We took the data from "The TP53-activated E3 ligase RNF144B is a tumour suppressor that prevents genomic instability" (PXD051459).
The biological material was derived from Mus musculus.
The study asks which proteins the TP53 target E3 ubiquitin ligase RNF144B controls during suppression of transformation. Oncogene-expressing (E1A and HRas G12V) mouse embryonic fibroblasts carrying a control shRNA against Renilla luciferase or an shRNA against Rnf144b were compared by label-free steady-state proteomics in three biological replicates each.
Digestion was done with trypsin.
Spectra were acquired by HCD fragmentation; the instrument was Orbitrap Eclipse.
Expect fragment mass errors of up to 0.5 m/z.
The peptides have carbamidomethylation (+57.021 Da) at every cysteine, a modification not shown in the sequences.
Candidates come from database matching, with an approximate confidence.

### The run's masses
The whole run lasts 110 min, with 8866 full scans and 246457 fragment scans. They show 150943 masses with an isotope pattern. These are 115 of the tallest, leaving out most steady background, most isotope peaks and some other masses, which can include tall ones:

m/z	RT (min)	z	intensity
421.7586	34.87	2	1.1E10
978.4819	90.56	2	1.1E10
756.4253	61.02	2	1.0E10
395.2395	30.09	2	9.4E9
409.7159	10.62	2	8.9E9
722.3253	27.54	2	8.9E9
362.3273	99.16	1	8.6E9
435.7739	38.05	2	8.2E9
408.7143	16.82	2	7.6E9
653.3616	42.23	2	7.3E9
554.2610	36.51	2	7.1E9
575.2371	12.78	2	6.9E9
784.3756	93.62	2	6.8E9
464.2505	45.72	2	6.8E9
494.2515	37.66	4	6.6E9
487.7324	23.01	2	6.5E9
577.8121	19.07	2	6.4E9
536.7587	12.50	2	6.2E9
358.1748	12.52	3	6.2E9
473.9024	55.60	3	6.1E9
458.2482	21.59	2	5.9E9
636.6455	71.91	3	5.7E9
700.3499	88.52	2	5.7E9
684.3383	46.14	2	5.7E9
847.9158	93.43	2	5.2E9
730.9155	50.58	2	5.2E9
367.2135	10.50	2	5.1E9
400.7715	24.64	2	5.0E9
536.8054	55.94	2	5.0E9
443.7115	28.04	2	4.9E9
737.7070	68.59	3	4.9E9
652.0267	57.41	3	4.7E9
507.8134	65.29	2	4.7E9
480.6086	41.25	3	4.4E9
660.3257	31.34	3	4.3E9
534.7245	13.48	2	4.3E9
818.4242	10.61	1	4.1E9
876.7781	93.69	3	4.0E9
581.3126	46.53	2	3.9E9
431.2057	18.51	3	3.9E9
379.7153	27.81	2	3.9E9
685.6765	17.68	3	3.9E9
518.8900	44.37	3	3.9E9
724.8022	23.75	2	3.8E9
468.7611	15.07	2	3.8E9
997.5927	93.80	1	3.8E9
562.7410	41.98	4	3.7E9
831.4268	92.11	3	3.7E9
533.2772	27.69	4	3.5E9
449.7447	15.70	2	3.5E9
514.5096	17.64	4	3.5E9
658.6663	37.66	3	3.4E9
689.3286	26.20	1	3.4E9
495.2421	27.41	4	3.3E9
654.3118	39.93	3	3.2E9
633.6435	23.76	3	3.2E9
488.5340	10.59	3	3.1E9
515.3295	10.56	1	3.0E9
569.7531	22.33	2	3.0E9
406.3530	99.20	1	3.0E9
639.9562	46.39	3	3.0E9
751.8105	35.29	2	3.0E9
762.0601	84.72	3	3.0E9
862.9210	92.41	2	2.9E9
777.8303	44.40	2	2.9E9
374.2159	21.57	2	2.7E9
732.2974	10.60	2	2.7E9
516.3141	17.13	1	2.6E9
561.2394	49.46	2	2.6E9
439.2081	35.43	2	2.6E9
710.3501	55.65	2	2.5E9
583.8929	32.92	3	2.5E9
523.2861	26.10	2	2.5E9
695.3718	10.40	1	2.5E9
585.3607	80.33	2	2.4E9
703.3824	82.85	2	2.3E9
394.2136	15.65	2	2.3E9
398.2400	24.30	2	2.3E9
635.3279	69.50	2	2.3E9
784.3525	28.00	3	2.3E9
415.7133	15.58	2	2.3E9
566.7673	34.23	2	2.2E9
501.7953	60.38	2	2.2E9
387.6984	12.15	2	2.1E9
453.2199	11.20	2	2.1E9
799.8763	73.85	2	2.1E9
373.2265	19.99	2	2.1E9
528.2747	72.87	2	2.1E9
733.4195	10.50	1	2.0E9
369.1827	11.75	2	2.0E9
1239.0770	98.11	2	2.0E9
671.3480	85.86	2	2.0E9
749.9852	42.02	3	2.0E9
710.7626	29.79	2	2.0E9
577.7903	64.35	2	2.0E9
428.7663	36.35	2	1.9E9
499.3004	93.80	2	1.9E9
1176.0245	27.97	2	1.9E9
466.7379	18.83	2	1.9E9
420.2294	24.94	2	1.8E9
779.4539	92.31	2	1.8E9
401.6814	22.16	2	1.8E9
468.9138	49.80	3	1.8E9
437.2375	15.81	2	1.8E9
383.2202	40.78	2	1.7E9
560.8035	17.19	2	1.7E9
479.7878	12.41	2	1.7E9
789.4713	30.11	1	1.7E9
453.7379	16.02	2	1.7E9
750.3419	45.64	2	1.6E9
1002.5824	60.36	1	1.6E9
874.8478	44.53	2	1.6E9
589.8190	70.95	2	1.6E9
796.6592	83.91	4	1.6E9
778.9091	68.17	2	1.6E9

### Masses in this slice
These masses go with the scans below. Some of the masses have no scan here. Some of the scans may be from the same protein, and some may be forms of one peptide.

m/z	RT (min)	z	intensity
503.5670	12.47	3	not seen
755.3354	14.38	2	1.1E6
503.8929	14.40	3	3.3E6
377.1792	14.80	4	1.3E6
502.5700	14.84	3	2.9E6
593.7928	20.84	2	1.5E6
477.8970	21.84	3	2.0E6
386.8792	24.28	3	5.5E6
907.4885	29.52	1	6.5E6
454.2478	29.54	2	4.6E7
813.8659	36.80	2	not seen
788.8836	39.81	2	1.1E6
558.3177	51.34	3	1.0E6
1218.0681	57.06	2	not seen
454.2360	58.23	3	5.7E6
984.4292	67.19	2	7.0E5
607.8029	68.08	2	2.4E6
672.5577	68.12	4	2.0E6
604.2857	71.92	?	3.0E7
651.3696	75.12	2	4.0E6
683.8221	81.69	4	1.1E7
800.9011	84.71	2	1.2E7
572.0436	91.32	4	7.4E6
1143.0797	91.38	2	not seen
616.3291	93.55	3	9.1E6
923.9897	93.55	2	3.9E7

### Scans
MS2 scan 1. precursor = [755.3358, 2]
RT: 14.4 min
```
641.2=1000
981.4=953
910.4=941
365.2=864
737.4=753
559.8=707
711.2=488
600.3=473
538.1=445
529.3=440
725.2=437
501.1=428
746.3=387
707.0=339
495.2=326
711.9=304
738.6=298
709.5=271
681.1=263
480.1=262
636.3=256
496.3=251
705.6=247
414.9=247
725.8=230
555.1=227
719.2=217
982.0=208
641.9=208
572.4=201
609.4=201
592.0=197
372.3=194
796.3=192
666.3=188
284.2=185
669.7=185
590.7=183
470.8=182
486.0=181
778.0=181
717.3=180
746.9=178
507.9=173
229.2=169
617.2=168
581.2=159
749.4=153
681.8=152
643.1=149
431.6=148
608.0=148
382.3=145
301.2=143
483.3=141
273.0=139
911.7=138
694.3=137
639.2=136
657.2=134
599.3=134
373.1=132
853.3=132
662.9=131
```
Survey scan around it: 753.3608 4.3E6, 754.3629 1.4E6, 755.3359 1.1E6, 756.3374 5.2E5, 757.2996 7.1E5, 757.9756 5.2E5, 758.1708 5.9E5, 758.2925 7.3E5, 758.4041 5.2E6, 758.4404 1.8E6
Best match: VEYHAGGSTQN(deam)SMK
Probability correct: 0.95
Source protein: Adenosine kinase (Adk, P55264)
Annotated peaks: b2 (229.2) | y3 (365.2) | y4 (480.1) | b4 (529.3) | y11++ (559.8) | b5 (600.3) | b6-H2O (639.2) | y12++ (641.2) | y6 (709.5) | p-H2O++ (746.3) | y7 (796.3) | y8 (853.3) | y9 (910.4) | y10 (981.4)

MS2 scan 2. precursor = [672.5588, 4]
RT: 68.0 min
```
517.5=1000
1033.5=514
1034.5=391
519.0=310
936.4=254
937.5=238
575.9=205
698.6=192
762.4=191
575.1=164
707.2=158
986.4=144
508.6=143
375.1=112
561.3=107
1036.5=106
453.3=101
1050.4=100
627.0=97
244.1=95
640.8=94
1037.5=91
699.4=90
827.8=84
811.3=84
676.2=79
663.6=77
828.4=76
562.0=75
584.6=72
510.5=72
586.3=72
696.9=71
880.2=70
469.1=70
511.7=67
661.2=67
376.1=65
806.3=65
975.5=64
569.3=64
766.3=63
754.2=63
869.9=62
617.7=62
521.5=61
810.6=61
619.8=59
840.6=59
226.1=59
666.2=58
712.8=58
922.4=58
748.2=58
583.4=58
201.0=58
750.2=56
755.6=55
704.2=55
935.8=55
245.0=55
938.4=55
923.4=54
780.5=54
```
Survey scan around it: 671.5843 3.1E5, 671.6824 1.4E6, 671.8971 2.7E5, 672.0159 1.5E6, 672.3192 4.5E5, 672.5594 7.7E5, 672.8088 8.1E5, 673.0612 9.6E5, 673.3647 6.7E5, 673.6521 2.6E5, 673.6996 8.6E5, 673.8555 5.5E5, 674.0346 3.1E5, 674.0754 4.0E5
Best match: VGDWQHAQNIMDQMPPYYAASHK
Probability correct: 0.99
Source protein: THO complex subunit 2 (Thoc2, B1AZI6)
Annotated peaks: a3 (244.1) | y9++ (517.5) | b9++ (519.0) | b5-NH3 (569.3) | b10++ (575.1) | b5 (586.3) | b11++ (640.8) | b12++ (698.6) | b13++ (762.4) | b14++ (827.8) | b8 (922.4) | y8 (936.4) | y9 (1033.5) | y9 isotope (1034.5) | b9 (1036.5)

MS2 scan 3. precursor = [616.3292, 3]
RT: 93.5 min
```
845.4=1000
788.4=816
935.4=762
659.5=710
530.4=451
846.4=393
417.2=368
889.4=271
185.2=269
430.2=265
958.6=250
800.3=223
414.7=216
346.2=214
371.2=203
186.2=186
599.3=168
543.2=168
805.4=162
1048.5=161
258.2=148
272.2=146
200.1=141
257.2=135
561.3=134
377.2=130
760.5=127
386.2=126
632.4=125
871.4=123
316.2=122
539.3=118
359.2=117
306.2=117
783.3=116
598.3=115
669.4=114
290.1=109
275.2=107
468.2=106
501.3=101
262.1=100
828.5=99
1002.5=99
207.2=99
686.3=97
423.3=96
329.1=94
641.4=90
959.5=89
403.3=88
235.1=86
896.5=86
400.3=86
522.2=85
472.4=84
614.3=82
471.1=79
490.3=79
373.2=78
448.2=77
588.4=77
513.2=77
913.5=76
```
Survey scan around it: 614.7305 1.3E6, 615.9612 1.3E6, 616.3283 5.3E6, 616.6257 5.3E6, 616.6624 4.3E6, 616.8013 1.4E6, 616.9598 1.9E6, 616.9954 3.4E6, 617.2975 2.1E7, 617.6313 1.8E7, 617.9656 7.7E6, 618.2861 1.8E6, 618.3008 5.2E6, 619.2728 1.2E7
Best match: ALSFAAAQELWELAAQK
Probability correct: 0.99
Source protein: Biliverdin reductase A (Blvra, Q9CY64)
Annotated peaks: b2 (185.2) | y2-H2O (257.2) | y2-NH3 (258.2) | b3 (272.2) | y2 (275.2) | y3 (346.2) | y4 (417.2) | y7++ (423.3) | b5 (490.3) | y5-NH3 (513.2) | y5 (530.4) | b6 (561.3) | b7 (632.4) | y6-H2O (641.4) | y6 or b12++ (659.5) | b8 (760.5) | y14++ (788.4) | y7-NH3 (828.5) | y7 (845.4) | y7 isotope (846.4) | b9 (889.4) | y8 (958.6) | y8 isotope (959.5) | b10 (1002.5)

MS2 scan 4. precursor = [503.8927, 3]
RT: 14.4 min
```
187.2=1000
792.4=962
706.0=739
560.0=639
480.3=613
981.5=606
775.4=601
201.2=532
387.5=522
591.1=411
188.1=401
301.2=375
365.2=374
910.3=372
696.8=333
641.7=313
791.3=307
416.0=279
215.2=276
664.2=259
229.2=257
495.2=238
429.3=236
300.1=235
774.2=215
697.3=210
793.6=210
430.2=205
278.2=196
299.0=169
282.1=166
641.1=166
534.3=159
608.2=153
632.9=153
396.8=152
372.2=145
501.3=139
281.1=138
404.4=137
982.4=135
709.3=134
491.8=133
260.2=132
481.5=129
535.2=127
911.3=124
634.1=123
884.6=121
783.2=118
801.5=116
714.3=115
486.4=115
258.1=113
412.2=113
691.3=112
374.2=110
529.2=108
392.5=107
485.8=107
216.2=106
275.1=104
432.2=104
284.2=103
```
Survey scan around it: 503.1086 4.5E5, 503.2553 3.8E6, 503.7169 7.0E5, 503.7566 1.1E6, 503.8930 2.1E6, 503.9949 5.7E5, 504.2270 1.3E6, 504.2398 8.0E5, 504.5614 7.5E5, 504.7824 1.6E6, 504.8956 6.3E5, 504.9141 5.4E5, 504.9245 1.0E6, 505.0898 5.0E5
Same neutral mass as scan 1, at another charge and at about the same time. The peaks in common include that scan's b2, y3, y4, y6, y9, y10, y11++ and y12++.
Best match: VEYHAGGSTQN(deam)SMK
Probability correct: 0.98
Source protein: Adenosine kinase (Adk, P55264)
Annotated peaks: a2 (201.2) | b2 (229.2) | y2-H2O (260.2) | y2 (278.2) | y3 (365.2) | y4 (480.3) | y4 isotope (481.5) | a4 (501.3) | y11++ (560.0) | y5 (608.2) | y12++ (641.7) | y6-H2O (691.3) | y13++ (706.0) | y6 (709.3) | b7 (714.3) | b8 (801.5) | y9 (910.3) | y9 isotope (911.3) | y10 (981.5) | y10 isotope (982.4)

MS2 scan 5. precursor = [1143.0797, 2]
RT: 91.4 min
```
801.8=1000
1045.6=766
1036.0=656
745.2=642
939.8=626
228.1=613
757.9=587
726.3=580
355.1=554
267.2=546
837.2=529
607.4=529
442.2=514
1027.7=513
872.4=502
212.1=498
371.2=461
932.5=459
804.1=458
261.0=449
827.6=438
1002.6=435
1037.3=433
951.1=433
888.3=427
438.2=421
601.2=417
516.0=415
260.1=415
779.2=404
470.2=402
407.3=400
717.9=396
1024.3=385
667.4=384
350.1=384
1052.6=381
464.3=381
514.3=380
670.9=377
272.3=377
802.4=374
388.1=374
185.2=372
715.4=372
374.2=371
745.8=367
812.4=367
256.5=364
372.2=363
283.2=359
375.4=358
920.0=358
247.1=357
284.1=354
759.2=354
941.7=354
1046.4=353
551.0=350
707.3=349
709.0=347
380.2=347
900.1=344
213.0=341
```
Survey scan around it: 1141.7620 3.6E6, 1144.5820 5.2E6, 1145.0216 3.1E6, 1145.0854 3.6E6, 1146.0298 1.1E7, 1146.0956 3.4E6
Best match: VLHEEHIELLMEEFEFLK
Probability correct: 0.98
Source protein: Biliverdin reductase A (Blvra, Q9CY64)
Annotated peaks: a2 (185.2) | y2 (260.1) | b3 (350.1) | y3 (407.3) | b6 (745.2) | y6 (812.4)

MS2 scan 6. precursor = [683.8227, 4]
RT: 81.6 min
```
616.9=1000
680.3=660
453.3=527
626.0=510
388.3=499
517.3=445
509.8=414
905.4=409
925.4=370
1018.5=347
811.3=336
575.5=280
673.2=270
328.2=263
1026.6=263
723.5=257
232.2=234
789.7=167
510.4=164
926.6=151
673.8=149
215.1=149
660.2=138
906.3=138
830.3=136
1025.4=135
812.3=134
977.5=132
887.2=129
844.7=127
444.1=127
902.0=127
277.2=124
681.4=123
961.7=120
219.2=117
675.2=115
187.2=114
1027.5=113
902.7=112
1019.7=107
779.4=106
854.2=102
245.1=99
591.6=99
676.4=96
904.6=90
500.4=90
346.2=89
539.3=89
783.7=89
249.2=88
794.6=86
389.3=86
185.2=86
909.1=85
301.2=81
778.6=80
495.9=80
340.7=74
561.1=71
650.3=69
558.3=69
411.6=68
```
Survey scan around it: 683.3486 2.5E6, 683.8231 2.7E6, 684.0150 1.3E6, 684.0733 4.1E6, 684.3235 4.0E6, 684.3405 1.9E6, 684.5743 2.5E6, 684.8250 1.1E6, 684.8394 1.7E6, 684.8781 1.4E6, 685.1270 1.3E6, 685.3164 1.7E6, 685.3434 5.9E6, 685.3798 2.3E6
Best match: HAHLTDTEIMTLVDETNMYEGVGR
Probability correct: 0.99
Source protein: Prefoldin subunit 1 (Pfdn1, Q9CWM4)
Annotated peaks: y2-NH3 (215.1) | y2 (232.2) | y6++ (340.7) | b3 (346.2) | y4 (388.3) | y4 isotope (389.3) | b8++ (453.3) | b9++ (509.8) | y5 (517.3) | b10++ (575.5) | b11++ (626.0) | b6 (675.2) | y6 (680.3) | y6 isotope (681.4) | b14++ (789.7) | y7 (811.3) | y7 isotope (812.3) | b15++ (854.2) | b16++ (904.6) | b8 (905.4) | b8 isotope (906.3) | y8 (925.4) | y8 isotope (926.6) | b17++ (961.7) | b9 (1018.5) | b9 isotope (1019.7) | y9 (1026.6) | y9 isotope (1027.5)

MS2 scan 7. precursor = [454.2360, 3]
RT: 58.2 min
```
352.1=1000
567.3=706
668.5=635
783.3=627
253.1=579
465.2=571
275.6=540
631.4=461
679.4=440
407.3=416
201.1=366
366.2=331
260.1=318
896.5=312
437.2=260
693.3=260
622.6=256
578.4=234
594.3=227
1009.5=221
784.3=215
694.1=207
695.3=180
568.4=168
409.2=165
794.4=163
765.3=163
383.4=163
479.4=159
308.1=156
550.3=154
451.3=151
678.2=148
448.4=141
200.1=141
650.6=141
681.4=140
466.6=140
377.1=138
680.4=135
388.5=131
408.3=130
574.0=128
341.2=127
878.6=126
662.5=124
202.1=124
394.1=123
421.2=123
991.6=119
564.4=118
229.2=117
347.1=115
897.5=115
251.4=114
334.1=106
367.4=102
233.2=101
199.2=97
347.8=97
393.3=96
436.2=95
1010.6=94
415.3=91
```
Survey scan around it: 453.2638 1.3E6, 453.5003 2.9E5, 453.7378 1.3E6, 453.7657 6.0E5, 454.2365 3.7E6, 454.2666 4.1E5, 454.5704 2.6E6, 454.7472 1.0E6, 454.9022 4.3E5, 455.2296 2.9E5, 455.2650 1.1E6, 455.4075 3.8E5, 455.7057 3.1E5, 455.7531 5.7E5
Best match: VDHIIDTCFLK
Probability correct: 0.99
Source protein: Cullin-4B (Cul4b, A2A432)
Annotated peaks: b4++ (233.2) | y2 (260.1) | b6++ (347.1) | b3 (352.1) | y3 (407.3) | y3 isotope (408.3) | a4 (437.2) | b4 (465.2) | y4 (567.3) | y4 isotope (568.4) | y9++ (574.0) | b5 (578.4) | y10++ (631.4) | b6 (693.3) | y6 (783.3) | y6 isotope (784.3) | b7 (794.4) | y7 (896.5) | y7 isotope (897.5) | y8 (1009.5) | y8 isotope (1010.6)

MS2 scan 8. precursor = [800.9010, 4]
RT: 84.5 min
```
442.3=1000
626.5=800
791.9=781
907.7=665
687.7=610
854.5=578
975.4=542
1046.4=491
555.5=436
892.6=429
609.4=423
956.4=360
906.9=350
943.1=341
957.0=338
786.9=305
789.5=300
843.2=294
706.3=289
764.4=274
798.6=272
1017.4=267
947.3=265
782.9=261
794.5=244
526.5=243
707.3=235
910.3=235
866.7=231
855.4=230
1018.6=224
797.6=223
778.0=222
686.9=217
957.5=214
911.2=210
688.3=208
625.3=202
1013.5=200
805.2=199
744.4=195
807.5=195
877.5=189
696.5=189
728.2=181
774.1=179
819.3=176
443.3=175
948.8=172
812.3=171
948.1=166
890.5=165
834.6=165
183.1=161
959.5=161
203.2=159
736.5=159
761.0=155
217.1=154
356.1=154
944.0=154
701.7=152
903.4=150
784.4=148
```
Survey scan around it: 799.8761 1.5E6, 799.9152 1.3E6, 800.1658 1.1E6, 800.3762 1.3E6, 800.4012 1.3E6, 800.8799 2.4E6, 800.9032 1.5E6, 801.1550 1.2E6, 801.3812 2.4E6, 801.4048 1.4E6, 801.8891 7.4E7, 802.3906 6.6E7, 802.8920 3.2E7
Best match: FPIIVSQDCGHEETAQVIASYGTAVTHIR picked at isotope +1
Probability correct: 0.85
Source protein: Alpha-1,3-mannosyl-glycoprotein 2-beta-N-acetylglucosaminyltransferase (Mgat1, P27808)
Annotated peaks: a2 (217.1) | y4 (526.5) | y5 (625.3) | y6 (696.5) | y7 (797.6) | b14-H2O++ (798.6) | b14++ (807.5) | b15++ (843.2) | y8 (854.5) | y8 isotope (855.4) | b16++ (906.9) | b17++ (956.4) | y9 (1017.4)

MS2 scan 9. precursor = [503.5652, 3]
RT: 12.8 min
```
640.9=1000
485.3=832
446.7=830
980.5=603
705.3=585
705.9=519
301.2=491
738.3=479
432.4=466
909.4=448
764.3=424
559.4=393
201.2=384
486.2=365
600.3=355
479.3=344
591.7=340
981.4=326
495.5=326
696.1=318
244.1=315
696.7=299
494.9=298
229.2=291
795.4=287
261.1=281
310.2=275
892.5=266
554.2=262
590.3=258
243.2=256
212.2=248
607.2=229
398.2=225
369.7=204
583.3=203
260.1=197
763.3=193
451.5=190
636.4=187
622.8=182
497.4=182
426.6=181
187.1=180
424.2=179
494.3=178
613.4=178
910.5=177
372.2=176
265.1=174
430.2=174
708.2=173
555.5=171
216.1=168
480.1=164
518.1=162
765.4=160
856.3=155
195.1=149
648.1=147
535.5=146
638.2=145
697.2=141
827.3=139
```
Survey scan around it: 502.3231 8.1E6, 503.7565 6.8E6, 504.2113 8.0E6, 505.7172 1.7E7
Compared with scan 1, this peptide measures about 0.98 Da lighter. Shared peaks include scan 1's b2, b5, y11++ and y12++.
Best match: VEYHAGGSTQNSMK
Probability correct: 0.99
Source protein: Adenosine kinase (Adk, P55264)
Annotated peaks: a2 (201.2) | b2 (229.2) | b4++ (265.1) | y7++ (398.2) | y8++ (426.6) | y4 (479.3) | y11++ (559.4) | y5-NH3 (590.3) | b5 (600.3) | y12++ (640.9) | y13++ (705.3) | y7 (795.4) | y9-NH3 (892.5) | y9 (909.4) | y9 isotope (910.5) | y10 (980.5) | y10 isotope (981.4)

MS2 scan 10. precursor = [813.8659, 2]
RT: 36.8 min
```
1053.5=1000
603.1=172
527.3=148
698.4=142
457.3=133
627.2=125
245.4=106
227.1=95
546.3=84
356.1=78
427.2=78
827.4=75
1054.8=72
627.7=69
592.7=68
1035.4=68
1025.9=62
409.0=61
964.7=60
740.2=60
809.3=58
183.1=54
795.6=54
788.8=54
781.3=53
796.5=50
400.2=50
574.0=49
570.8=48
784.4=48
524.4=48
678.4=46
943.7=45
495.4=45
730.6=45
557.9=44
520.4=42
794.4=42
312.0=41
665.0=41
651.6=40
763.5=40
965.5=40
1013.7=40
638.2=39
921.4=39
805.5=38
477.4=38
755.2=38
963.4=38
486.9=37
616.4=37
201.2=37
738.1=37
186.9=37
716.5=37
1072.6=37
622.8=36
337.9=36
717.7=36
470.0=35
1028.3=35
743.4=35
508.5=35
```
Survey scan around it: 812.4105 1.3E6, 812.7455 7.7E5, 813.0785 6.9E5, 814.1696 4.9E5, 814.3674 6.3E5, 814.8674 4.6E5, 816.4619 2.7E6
Best match: EAEDEPEEAGLGPGAR
Probability correct: 0.99
Source protein: Zinc finger HIT domain-containing protein 2 (Znhit2, Q9QY66)
Annotated peaks: b2-H2O (183.1) | b3-H2O (312.0) | y4 (400.2) | b4-H2O (427.2) | y5 (457.3) | y11++ (527.3) | a5 (546.3) | y7 (627.2) | y8 (698.4) | y9-H2O (809.3) | y9 (827.4) | y11 (1053.5)

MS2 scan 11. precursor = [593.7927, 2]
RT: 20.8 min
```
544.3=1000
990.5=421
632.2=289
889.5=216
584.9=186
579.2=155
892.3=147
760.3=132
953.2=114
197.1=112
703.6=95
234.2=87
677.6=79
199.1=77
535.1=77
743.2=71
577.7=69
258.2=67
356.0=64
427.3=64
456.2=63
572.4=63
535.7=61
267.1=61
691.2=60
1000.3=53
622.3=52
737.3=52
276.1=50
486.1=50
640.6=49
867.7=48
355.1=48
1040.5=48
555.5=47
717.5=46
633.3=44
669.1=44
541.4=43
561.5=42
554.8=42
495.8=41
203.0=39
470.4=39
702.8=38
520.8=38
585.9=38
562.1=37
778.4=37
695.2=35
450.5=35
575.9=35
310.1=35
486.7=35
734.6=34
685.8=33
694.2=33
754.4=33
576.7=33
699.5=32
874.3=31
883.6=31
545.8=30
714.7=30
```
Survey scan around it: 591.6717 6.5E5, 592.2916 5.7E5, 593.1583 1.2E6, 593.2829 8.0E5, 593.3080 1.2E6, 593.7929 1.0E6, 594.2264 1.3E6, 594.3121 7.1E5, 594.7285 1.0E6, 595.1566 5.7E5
Best match: VPTEQPCVEK
Probability correct: 0.99
Source protein: DNA replication factor Cdt1 (Cdt1, Q8R4E9)
Annotated peaks: b2 (197.1) | y2-H2O (258.2) | y2 (276.1) | b4 (427.3) | y9++ (544.3) | p-H2O++ (584.9) | y5 (632.2) | y5 isotope (633.3) | y6 (760.3) | y7 (889.5) | y8 (990.5) | b9 (1040.5)

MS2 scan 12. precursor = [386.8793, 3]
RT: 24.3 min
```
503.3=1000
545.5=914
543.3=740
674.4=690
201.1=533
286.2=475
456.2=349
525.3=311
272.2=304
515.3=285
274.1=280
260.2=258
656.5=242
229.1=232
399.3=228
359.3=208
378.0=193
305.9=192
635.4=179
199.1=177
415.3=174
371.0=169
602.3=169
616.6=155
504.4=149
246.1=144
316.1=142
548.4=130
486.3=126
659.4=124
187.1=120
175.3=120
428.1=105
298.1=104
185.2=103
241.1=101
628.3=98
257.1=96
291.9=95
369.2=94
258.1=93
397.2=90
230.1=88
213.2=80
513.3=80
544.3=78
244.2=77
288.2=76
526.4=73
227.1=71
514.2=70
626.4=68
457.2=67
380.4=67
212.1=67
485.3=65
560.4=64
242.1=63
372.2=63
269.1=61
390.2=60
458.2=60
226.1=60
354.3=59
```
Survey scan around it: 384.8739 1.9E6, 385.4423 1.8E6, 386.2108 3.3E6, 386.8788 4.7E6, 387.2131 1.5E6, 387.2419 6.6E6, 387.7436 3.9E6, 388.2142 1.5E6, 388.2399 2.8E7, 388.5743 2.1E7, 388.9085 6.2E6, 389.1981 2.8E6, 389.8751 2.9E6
Best match: RELGSLDNVR
Probability correct: 0.99
Source protein: Biliverdin reductase A (Blvra, Q9CY64)
Annotated peaks: y1 (175.3) | b2-NH3 (269.1) | b5++ (272.2) | y2 (274.1) | b2 (286.2) | b3 (399.3) | b4 (456.2) | b4 isotope (457.2) | y4-H2O (485.3) | y4-NH3 (486.3) | y4 (503.3) | y4 isotope (504.4) | b5 (543.3) | b5 isotope (544.3) | b6 (656.5)

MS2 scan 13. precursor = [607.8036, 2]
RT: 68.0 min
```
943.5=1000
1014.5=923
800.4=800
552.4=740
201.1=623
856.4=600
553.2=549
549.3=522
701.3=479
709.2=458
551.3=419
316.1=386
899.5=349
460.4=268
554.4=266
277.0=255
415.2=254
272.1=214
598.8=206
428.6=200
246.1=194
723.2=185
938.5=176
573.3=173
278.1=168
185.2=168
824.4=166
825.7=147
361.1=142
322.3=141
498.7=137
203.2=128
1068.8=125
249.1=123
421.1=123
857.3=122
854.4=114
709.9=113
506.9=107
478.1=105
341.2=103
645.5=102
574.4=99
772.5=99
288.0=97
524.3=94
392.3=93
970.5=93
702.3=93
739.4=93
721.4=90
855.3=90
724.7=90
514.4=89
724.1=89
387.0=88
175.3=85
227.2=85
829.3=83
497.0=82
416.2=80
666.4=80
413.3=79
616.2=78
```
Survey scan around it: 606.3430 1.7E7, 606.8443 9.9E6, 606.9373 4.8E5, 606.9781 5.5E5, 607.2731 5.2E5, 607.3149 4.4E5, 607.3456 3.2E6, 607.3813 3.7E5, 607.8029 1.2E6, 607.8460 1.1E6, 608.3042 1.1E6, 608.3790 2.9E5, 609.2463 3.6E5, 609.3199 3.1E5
Best match: SLASFCGAVFR
Probability correct: 0.99
Source protein: THO complex subunit 2 (Thoc2, B1AZI6)
Annotated peaks: b2 (201.1) | b3 (272.1) | b4-H2O (341.2) | y3 (421.1) | y5 (549.3) | p-H2O++ (598.8) | b6 (666.4) | y6 (709.2) | b7 (723.2) | b7 isotope (724.1) | y7 (856.4) | y7 isotope (857.3) | y8 (943.5) | y9 (1014.5)

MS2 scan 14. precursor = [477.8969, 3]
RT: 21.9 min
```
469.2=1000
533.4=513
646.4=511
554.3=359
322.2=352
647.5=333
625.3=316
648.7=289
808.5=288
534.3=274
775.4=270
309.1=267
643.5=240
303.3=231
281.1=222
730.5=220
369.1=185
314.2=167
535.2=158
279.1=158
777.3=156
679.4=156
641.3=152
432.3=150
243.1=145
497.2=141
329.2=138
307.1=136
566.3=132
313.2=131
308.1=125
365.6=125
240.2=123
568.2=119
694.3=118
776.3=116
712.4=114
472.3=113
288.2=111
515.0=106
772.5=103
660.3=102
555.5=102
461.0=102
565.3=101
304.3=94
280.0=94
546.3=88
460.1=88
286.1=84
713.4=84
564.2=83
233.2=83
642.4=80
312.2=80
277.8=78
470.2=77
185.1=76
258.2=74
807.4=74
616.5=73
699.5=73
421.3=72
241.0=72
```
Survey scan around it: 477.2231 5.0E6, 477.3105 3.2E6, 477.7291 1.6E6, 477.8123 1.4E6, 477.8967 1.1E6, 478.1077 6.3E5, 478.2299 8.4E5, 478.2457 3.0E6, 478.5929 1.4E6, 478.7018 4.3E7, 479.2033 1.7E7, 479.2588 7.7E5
Best match: KEEWSFGAQGHR
Probability correct: 0.99
Source protein: BCLAF1 and THRAP3 family member 3 (Bclaf3, A2AG58)
Annotated peaks: b2-NH3 (241.0) | b2 (258.2) | y2 (312.2) | y6++ (313.2) | y3 or b3-H2O (369.1) | y8-H2O++ (421.3) | y4 (497.2) | y5 (568.2) | y6 (625.3) | b5 (660.3) | y7 (772.5) | b6 (807.4)

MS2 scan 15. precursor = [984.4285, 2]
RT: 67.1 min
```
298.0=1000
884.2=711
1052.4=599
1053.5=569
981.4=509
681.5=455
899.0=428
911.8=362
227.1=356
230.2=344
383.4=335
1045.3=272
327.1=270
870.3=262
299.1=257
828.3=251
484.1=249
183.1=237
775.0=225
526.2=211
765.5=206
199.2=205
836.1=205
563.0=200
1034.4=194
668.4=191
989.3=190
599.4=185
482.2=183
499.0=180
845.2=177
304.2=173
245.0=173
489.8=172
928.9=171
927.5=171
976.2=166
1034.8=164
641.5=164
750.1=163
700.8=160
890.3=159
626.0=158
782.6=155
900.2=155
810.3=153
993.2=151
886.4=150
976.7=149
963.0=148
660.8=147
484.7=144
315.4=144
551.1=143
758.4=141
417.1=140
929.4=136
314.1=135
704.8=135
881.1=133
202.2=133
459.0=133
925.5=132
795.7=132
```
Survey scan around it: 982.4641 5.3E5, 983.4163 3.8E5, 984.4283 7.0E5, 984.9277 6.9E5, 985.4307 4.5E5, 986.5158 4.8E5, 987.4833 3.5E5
Best match: NSPEAWCAAGNCFSLQR
Probability correct: 0.99
Source protein: Cell division cycle protein 27 homolog (Cdc27, A2A6Q5)
Annotated peaks: b2 (202.2) | b5-NH3 or y8-H2O++ (482.2) | b5 (499.0) | b6-NH3 (668.4) | y6 (810.3) | b7-NH3 (828.3) | b7 (845.2) | y15++ (884.2) | y16++ (927.5) | y8 (981.4) | y9 (1052.4)

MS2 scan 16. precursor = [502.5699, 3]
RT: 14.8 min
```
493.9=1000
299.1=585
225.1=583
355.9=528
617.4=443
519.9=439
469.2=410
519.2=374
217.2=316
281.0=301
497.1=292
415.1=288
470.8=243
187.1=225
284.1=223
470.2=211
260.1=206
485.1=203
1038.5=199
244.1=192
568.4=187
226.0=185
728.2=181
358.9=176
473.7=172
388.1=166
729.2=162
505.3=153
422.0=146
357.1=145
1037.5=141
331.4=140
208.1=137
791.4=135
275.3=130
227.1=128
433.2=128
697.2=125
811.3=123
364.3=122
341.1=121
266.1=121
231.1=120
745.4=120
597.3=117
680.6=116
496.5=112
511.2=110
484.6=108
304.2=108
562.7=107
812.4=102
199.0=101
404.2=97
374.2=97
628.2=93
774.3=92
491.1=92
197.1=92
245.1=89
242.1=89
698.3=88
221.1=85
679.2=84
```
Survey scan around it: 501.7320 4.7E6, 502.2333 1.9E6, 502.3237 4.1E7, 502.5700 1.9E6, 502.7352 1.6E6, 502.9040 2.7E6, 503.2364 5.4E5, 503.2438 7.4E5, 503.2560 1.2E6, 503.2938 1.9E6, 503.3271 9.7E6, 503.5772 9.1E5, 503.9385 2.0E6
Best match: SHMIPENEFHHK
Probability correct: 0.99
Source protein: THO complex subunit 2 (Thoc2, B1AZI6)
Annotated peaks: a2 (197.1) | b2 (225.1) | y2-H2O (266.1) | y2 (284.1) | b3 (355.9) | b3 isotope (357.1) | b4 (469.2) | y7++ (470.8) | y8++ (519.2) | y4 (568.4) | b11++ (680.6) | y5 (697.2) | y6 (811.3) | y8 (1037.5)

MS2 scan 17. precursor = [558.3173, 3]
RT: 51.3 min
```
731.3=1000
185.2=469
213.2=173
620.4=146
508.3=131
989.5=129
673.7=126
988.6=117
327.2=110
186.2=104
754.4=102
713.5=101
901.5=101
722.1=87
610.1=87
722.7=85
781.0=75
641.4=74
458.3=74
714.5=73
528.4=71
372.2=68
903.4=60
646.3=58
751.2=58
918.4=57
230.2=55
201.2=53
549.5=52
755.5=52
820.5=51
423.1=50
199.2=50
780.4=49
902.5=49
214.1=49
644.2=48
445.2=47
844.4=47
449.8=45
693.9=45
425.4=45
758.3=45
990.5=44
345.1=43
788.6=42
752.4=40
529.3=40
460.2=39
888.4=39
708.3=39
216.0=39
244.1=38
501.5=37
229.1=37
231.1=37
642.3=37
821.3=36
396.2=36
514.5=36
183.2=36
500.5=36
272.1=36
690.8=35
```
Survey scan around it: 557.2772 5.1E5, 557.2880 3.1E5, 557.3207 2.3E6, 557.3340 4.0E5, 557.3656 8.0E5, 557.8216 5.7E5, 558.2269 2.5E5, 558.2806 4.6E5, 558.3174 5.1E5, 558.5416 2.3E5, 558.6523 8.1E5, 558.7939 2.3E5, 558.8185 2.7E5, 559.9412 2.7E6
Best match: LVN(deam)GATQSFIIRPQK
Probability correct: 0.60
Could also be: LVNGATQ(deam)SFIIRPQK, probability 0.30
Positional isomers that this scan does not fully resolve.
Source protein: Focal adhesion kinase 1 (Ptk2, P34152)
Annotated peaks, assuming the first: a2 (185.2) | b2 (213.2) | y3 (372.2) | b9++ (460.2) | y4 (528.4) | y5 (641.4) | y5 isotope (642.3) | y12++ (673.7) | y13-H2O++ (722.1) | y13++ (731.3) | y6 (754.4) | y6 isotope (755.5) | y7 (901.5) | y7 isotope (902.5) | y8 (988.6)

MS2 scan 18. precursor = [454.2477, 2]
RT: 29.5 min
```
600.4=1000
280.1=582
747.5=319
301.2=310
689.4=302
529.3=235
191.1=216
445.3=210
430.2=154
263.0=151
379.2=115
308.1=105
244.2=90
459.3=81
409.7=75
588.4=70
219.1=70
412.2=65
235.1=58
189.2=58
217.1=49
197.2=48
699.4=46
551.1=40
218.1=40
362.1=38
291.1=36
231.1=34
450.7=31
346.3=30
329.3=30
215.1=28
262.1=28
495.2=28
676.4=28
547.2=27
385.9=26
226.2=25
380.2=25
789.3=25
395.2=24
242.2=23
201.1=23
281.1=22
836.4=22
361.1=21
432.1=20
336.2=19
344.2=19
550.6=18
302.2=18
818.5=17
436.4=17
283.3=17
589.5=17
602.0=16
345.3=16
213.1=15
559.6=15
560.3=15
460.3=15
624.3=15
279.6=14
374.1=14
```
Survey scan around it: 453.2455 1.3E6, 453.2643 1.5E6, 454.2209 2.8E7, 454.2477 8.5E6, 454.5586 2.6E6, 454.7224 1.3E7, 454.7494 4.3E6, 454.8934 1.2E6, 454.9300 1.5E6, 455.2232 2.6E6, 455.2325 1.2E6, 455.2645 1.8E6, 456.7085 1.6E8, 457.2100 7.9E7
Best match: AFTELQAK
Probability correct: 0.95
Source protein: Prefoldin subunit 1 (Pfdn1, Q9CWM4)
Annotated peaks: a2 (191.1) | y2 (218.1) | b2 (219.1) | y3 (346.3) | p-H2O++ (445.3) | y4 (459.3) | y4 isotope (460.3) | y5 (588.4) | y5 isotope (589.5) | y6 (689.4) | y7 (836.4)

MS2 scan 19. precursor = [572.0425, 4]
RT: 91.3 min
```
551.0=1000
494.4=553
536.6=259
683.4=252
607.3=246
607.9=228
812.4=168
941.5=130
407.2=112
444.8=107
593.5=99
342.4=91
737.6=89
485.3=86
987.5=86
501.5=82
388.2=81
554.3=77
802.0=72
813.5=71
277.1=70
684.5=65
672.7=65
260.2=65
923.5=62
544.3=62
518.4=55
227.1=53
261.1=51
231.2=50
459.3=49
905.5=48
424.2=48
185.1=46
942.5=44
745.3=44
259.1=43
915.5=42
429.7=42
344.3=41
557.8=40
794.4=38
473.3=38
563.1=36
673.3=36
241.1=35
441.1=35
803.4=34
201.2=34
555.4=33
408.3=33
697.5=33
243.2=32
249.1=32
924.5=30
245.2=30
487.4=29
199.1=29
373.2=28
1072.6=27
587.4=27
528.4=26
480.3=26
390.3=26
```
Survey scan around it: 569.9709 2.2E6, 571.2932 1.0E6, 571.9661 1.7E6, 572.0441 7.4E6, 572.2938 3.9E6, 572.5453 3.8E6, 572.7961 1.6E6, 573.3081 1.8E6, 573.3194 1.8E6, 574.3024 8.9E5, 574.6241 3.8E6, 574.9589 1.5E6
Same neutral mass as scan 5, at another charge and at about the same time. Recurring here: scan 5's b6, y2, y3 and y6.
Best match: VLHEEHIELLMEEFEFLK
Probability correct: 0.99
Source protein: Biliverdin reductase A (Blvra, Q9CY64)
Annotated peaks: a2 (185.1) | y2-NH3 (243.2) | y2 (260.2) | y5++ (342.4) | b6++ (373.2) | y3 (407.2) | y3 isotope (408.3) | b7++ (429.7) | b8-H2O++ (485.3) | b8++ (494.4) | y4-H2O (518.4) | y8++ (536.6) | b9++ (551.0) | y9++ (593.5) | b10++ (607.3) | y5 (683.4) | y5 isotope (684.5) | b12++ (737.6) | b6 (745.3) | b13++ (802.0) | y6 (812.4) | y6 isotope (813.5) | y7-H2O (923.5) | y7 (941.5) | y7 isotope (942.5) | b8 (987.5) | y8 (1072.6)

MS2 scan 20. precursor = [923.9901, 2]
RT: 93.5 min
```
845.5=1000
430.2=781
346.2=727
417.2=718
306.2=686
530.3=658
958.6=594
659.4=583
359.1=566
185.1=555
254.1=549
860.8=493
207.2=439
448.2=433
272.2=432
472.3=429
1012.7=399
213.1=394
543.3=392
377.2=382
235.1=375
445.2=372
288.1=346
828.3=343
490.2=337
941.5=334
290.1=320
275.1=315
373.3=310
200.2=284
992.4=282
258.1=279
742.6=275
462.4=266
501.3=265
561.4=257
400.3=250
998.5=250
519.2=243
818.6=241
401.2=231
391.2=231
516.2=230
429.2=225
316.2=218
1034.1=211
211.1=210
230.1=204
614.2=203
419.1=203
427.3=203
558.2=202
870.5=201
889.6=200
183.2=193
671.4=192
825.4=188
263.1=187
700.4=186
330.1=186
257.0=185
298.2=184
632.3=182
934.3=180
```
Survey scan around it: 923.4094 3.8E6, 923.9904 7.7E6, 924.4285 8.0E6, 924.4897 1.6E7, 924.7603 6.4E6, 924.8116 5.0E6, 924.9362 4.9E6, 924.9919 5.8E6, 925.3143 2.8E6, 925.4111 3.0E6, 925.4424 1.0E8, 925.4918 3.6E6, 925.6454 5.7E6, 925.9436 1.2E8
Same neutral mass as scan 3, at another charge and at about the same time. The peaks in common include scan 3's b7, b9, y2, y3, y4, y5, y7 and y8.
Best match: ALSFAAAQELWELAAQK
Probability correct: 0.99
Source protein: Biliverdin reductase A (Blvra, Q9CY64)
Annotated peaks: b2 (185.1) | b3-H2O (254.1) | b3 (272.2) | y2 (275.1) | y3 (346.2) | a4 (391.2) | y4-NH3 (400.3) | y4 (417.2) | a5 (462.4) | b5-H2O (472.3) | b5 (490.2) | y5 (530.3) | b6-H2O (543.3) | b6 (561.4) | b7 (632.3) | y6 (659.4) | y7 (845.5) | b9 (889.6) | y8 (958.6)

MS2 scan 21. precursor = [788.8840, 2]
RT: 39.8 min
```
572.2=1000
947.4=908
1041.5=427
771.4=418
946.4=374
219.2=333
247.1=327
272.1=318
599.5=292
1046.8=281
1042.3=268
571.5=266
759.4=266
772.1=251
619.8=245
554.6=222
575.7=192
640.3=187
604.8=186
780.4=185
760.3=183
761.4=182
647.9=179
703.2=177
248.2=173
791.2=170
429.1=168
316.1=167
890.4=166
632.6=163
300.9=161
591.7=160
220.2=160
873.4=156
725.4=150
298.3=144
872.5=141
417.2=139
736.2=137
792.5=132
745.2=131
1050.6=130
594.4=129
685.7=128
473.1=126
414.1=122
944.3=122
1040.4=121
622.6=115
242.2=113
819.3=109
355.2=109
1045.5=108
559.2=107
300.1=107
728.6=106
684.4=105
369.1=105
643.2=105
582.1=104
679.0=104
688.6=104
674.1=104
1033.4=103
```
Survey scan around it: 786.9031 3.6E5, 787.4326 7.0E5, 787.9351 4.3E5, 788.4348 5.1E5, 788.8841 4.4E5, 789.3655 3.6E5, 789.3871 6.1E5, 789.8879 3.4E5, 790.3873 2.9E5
Best match: FVSTPVGADGSSAEPR
Probability correct: 0.99
Source protein: Rho GTPase-activating protein 27 (Arhgap27, A2AB59)
Annotated peaks: a2 (219.2) | b2 (247.1) | y2 (272.1) | b3-H2O (316.1) | b4-H2O (417.2) | y5 (559.2) | y12++ (572.2) | y7 (703.2) | b8 (759.4) | y10 (946.4) | y11 (1045.5)

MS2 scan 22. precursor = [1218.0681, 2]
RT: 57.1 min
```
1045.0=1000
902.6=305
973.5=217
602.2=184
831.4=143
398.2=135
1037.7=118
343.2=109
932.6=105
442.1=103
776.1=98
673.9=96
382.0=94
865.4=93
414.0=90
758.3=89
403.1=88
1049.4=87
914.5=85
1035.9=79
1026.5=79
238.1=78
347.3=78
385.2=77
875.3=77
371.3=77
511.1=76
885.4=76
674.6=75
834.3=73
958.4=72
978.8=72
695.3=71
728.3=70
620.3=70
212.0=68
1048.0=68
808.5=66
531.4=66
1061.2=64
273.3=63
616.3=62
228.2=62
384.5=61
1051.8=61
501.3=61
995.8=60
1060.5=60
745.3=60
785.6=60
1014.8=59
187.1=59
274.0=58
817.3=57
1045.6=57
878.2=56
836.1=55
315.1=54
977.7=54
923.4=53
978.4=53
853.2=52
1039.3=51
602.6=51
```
Best match: SVCPGTSGFSSPNPSAASAAAQEVR
Probability correct: 0.99
Source protein: Cullin-4B (Cul4b, A2A432)
Annotated peaks: b2 (187.1) | b3 (347.3) | y3-H2O (385.2) | y3 (403.1) | b5 (501.3) | y4 (531.4) | b6 or y5 (602.2) | y8 (831.4) | a9 (865.4) | b9-H2O (875.3) | y9-NH3 (885.4) | y9 (902.6) | y10 (973.5) | a11 (1039.3) | y22++ (1045.0) | b11-H2O (1049.4) | y11 (1060.5)

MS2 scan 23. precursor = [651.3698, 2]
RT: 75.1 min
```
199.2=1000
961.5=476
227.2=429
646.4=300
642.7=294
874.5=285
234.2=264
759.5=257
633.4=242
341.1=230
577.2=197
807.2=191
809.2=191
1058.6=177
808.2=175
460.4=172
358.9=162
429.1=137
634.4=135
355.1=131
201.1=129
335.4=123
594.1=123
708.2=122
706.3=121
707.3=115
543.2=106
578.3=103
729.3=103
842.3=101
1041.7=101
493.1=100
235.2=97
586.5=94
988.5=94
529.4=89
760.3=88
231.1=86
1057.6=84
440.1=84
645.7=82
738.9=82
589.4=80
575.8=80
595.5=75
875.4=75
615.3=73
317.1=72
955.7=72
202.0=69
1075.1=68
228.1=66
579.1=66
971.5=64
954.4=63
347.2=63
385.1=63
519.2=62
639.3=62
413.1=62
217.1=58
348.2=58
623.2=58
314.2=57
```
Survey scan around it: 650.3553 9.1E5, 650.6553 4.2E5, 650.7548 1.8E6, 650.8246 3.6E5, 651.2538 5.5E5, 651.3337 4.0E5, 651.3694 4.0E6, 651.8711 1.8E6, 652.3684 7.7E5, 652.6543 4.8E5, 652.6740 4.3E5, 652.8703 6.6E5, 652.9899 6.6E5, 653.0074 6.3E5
Best match: LLNSDLGELISK
Probability correct: 0.99
Source protein: Focal adhesion kinase 1 (Ptk2, P34152)
Annotated peaks: a2 (199.2) | y2-NH3 (217.1) | b2 (227.2) | y2 (234.2) | b3 (341.1) | y3 (347.2) | y4 (460.4) | b5 (543.2) | y5 (589.4) | b6-NH3 (639.3) | p-H2O++ (642.7) | y6 (646.4) | y7 (759.5) | b8 (842.3) | y8 (874.5) | y8 isotope (875.4) | b9 (955.7) | y9 (961.5) | y10-H2O (1057.6) | y10-NH3 (1058.6)

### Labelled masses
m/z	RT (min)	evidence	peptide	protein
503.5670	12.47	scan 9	VEYHAGGSTQNSMK	Adk
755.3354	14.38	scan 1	VEYHAGGSTQN(deam)SMK	Adk
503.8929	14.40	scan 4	VEYHAGGSTQN(deam)SMK	Adk
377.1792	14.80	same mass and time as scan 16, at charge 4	SHMIPENEFHHK	Thoc2
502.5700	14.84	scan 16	SHMIPENEFHHK	Thoc2
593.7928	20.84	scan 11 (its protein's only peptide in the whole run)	VPTEQPCVEK	Cdt1 (rests on one peptide)
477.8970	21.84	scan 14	KEEWSFGAQGHR	Bclaf3
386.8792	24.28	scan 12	RELGSLDNVR	Blvra
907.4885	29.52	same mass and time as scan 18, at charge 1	AFTELQAK	Pfdn1
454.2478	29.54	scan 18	AFTELQAK	Pfdn1
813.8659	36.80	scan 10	EAEDEPEEAGLGPGAR	Znhit2
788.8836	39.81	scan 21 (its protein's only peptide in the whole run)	FVSTPVGADGSSAEPR	Arhgap27 (rests on one peptide)
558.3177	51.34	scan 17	LVN(deam)GATQSFIIRPQK (site uncertain)	Ptk2
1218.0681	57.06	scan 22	SVCPGTSGFSSPNPSAASAAAQEVR	Cul4b
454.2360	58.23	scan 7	VDHIIDTCFLK	Cul4b
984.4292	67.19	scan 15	NSPEAWCAAGNCFSLQR	Cdc27
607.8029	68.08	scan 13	SLASFCGAVFR	Thoc2
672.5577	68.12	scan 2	VGDWQHAQNIMDQMPPYYAASHK	Thoc2
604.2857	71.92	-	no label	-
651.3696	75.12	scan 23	LLNSDLGELISK	Ptk2
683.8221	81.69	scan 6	HAHLTDTEIMTLVDETNMYEGVGR	Pfdn1
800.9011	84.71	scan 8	FPIIVSQDCGHEETAQVIASYGTAVTHIR picked at isotope +1	Mgat1
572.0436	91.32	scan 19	VLHEEHIELLMEEFEFLK	Blvra
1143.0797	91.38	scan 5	VLHEEHIELLMEEFEFLK	Blvra
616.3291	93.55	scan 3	ALSFAAAQELWELAAQK	Blvra
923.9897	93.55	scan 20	ALSFAAAQELWELAAQK	Blvra

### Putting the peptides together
- Scans 2, 13 and 16: 3 peptides of THO complex subunit 2 (Thoc2, B1AZI6). These scans cover residues 355-377, 641-651 and 1178-1189 of its 1594 residues.
- Scans 3, 5, 12, 19 and 20: 3 peptides of Biliverdin reductase A (Blvra, Q9CY64). These scans cover residues 45-54, 100-116 and 119-136 of its 295 residues.
- Scans 6 and 18: 2 peptides of Prefoldin subunit 1 (Pfdn1, Q9CWM4). These scans cover residues 12-19 and 43-66 of its 122 residues.
- Scans 7 and 22: 2 peptides of Cullin-4B (Cul4b, A2A432). These scans cover residues 72-96 and 583-593 of its 970 residues.
- Scans 17 and 23: 2 peptides of Focal adhesion kinase 1 (Ptk2, P34152). These scans cover residues 350-364 and 989-1000 of its 1052 residues.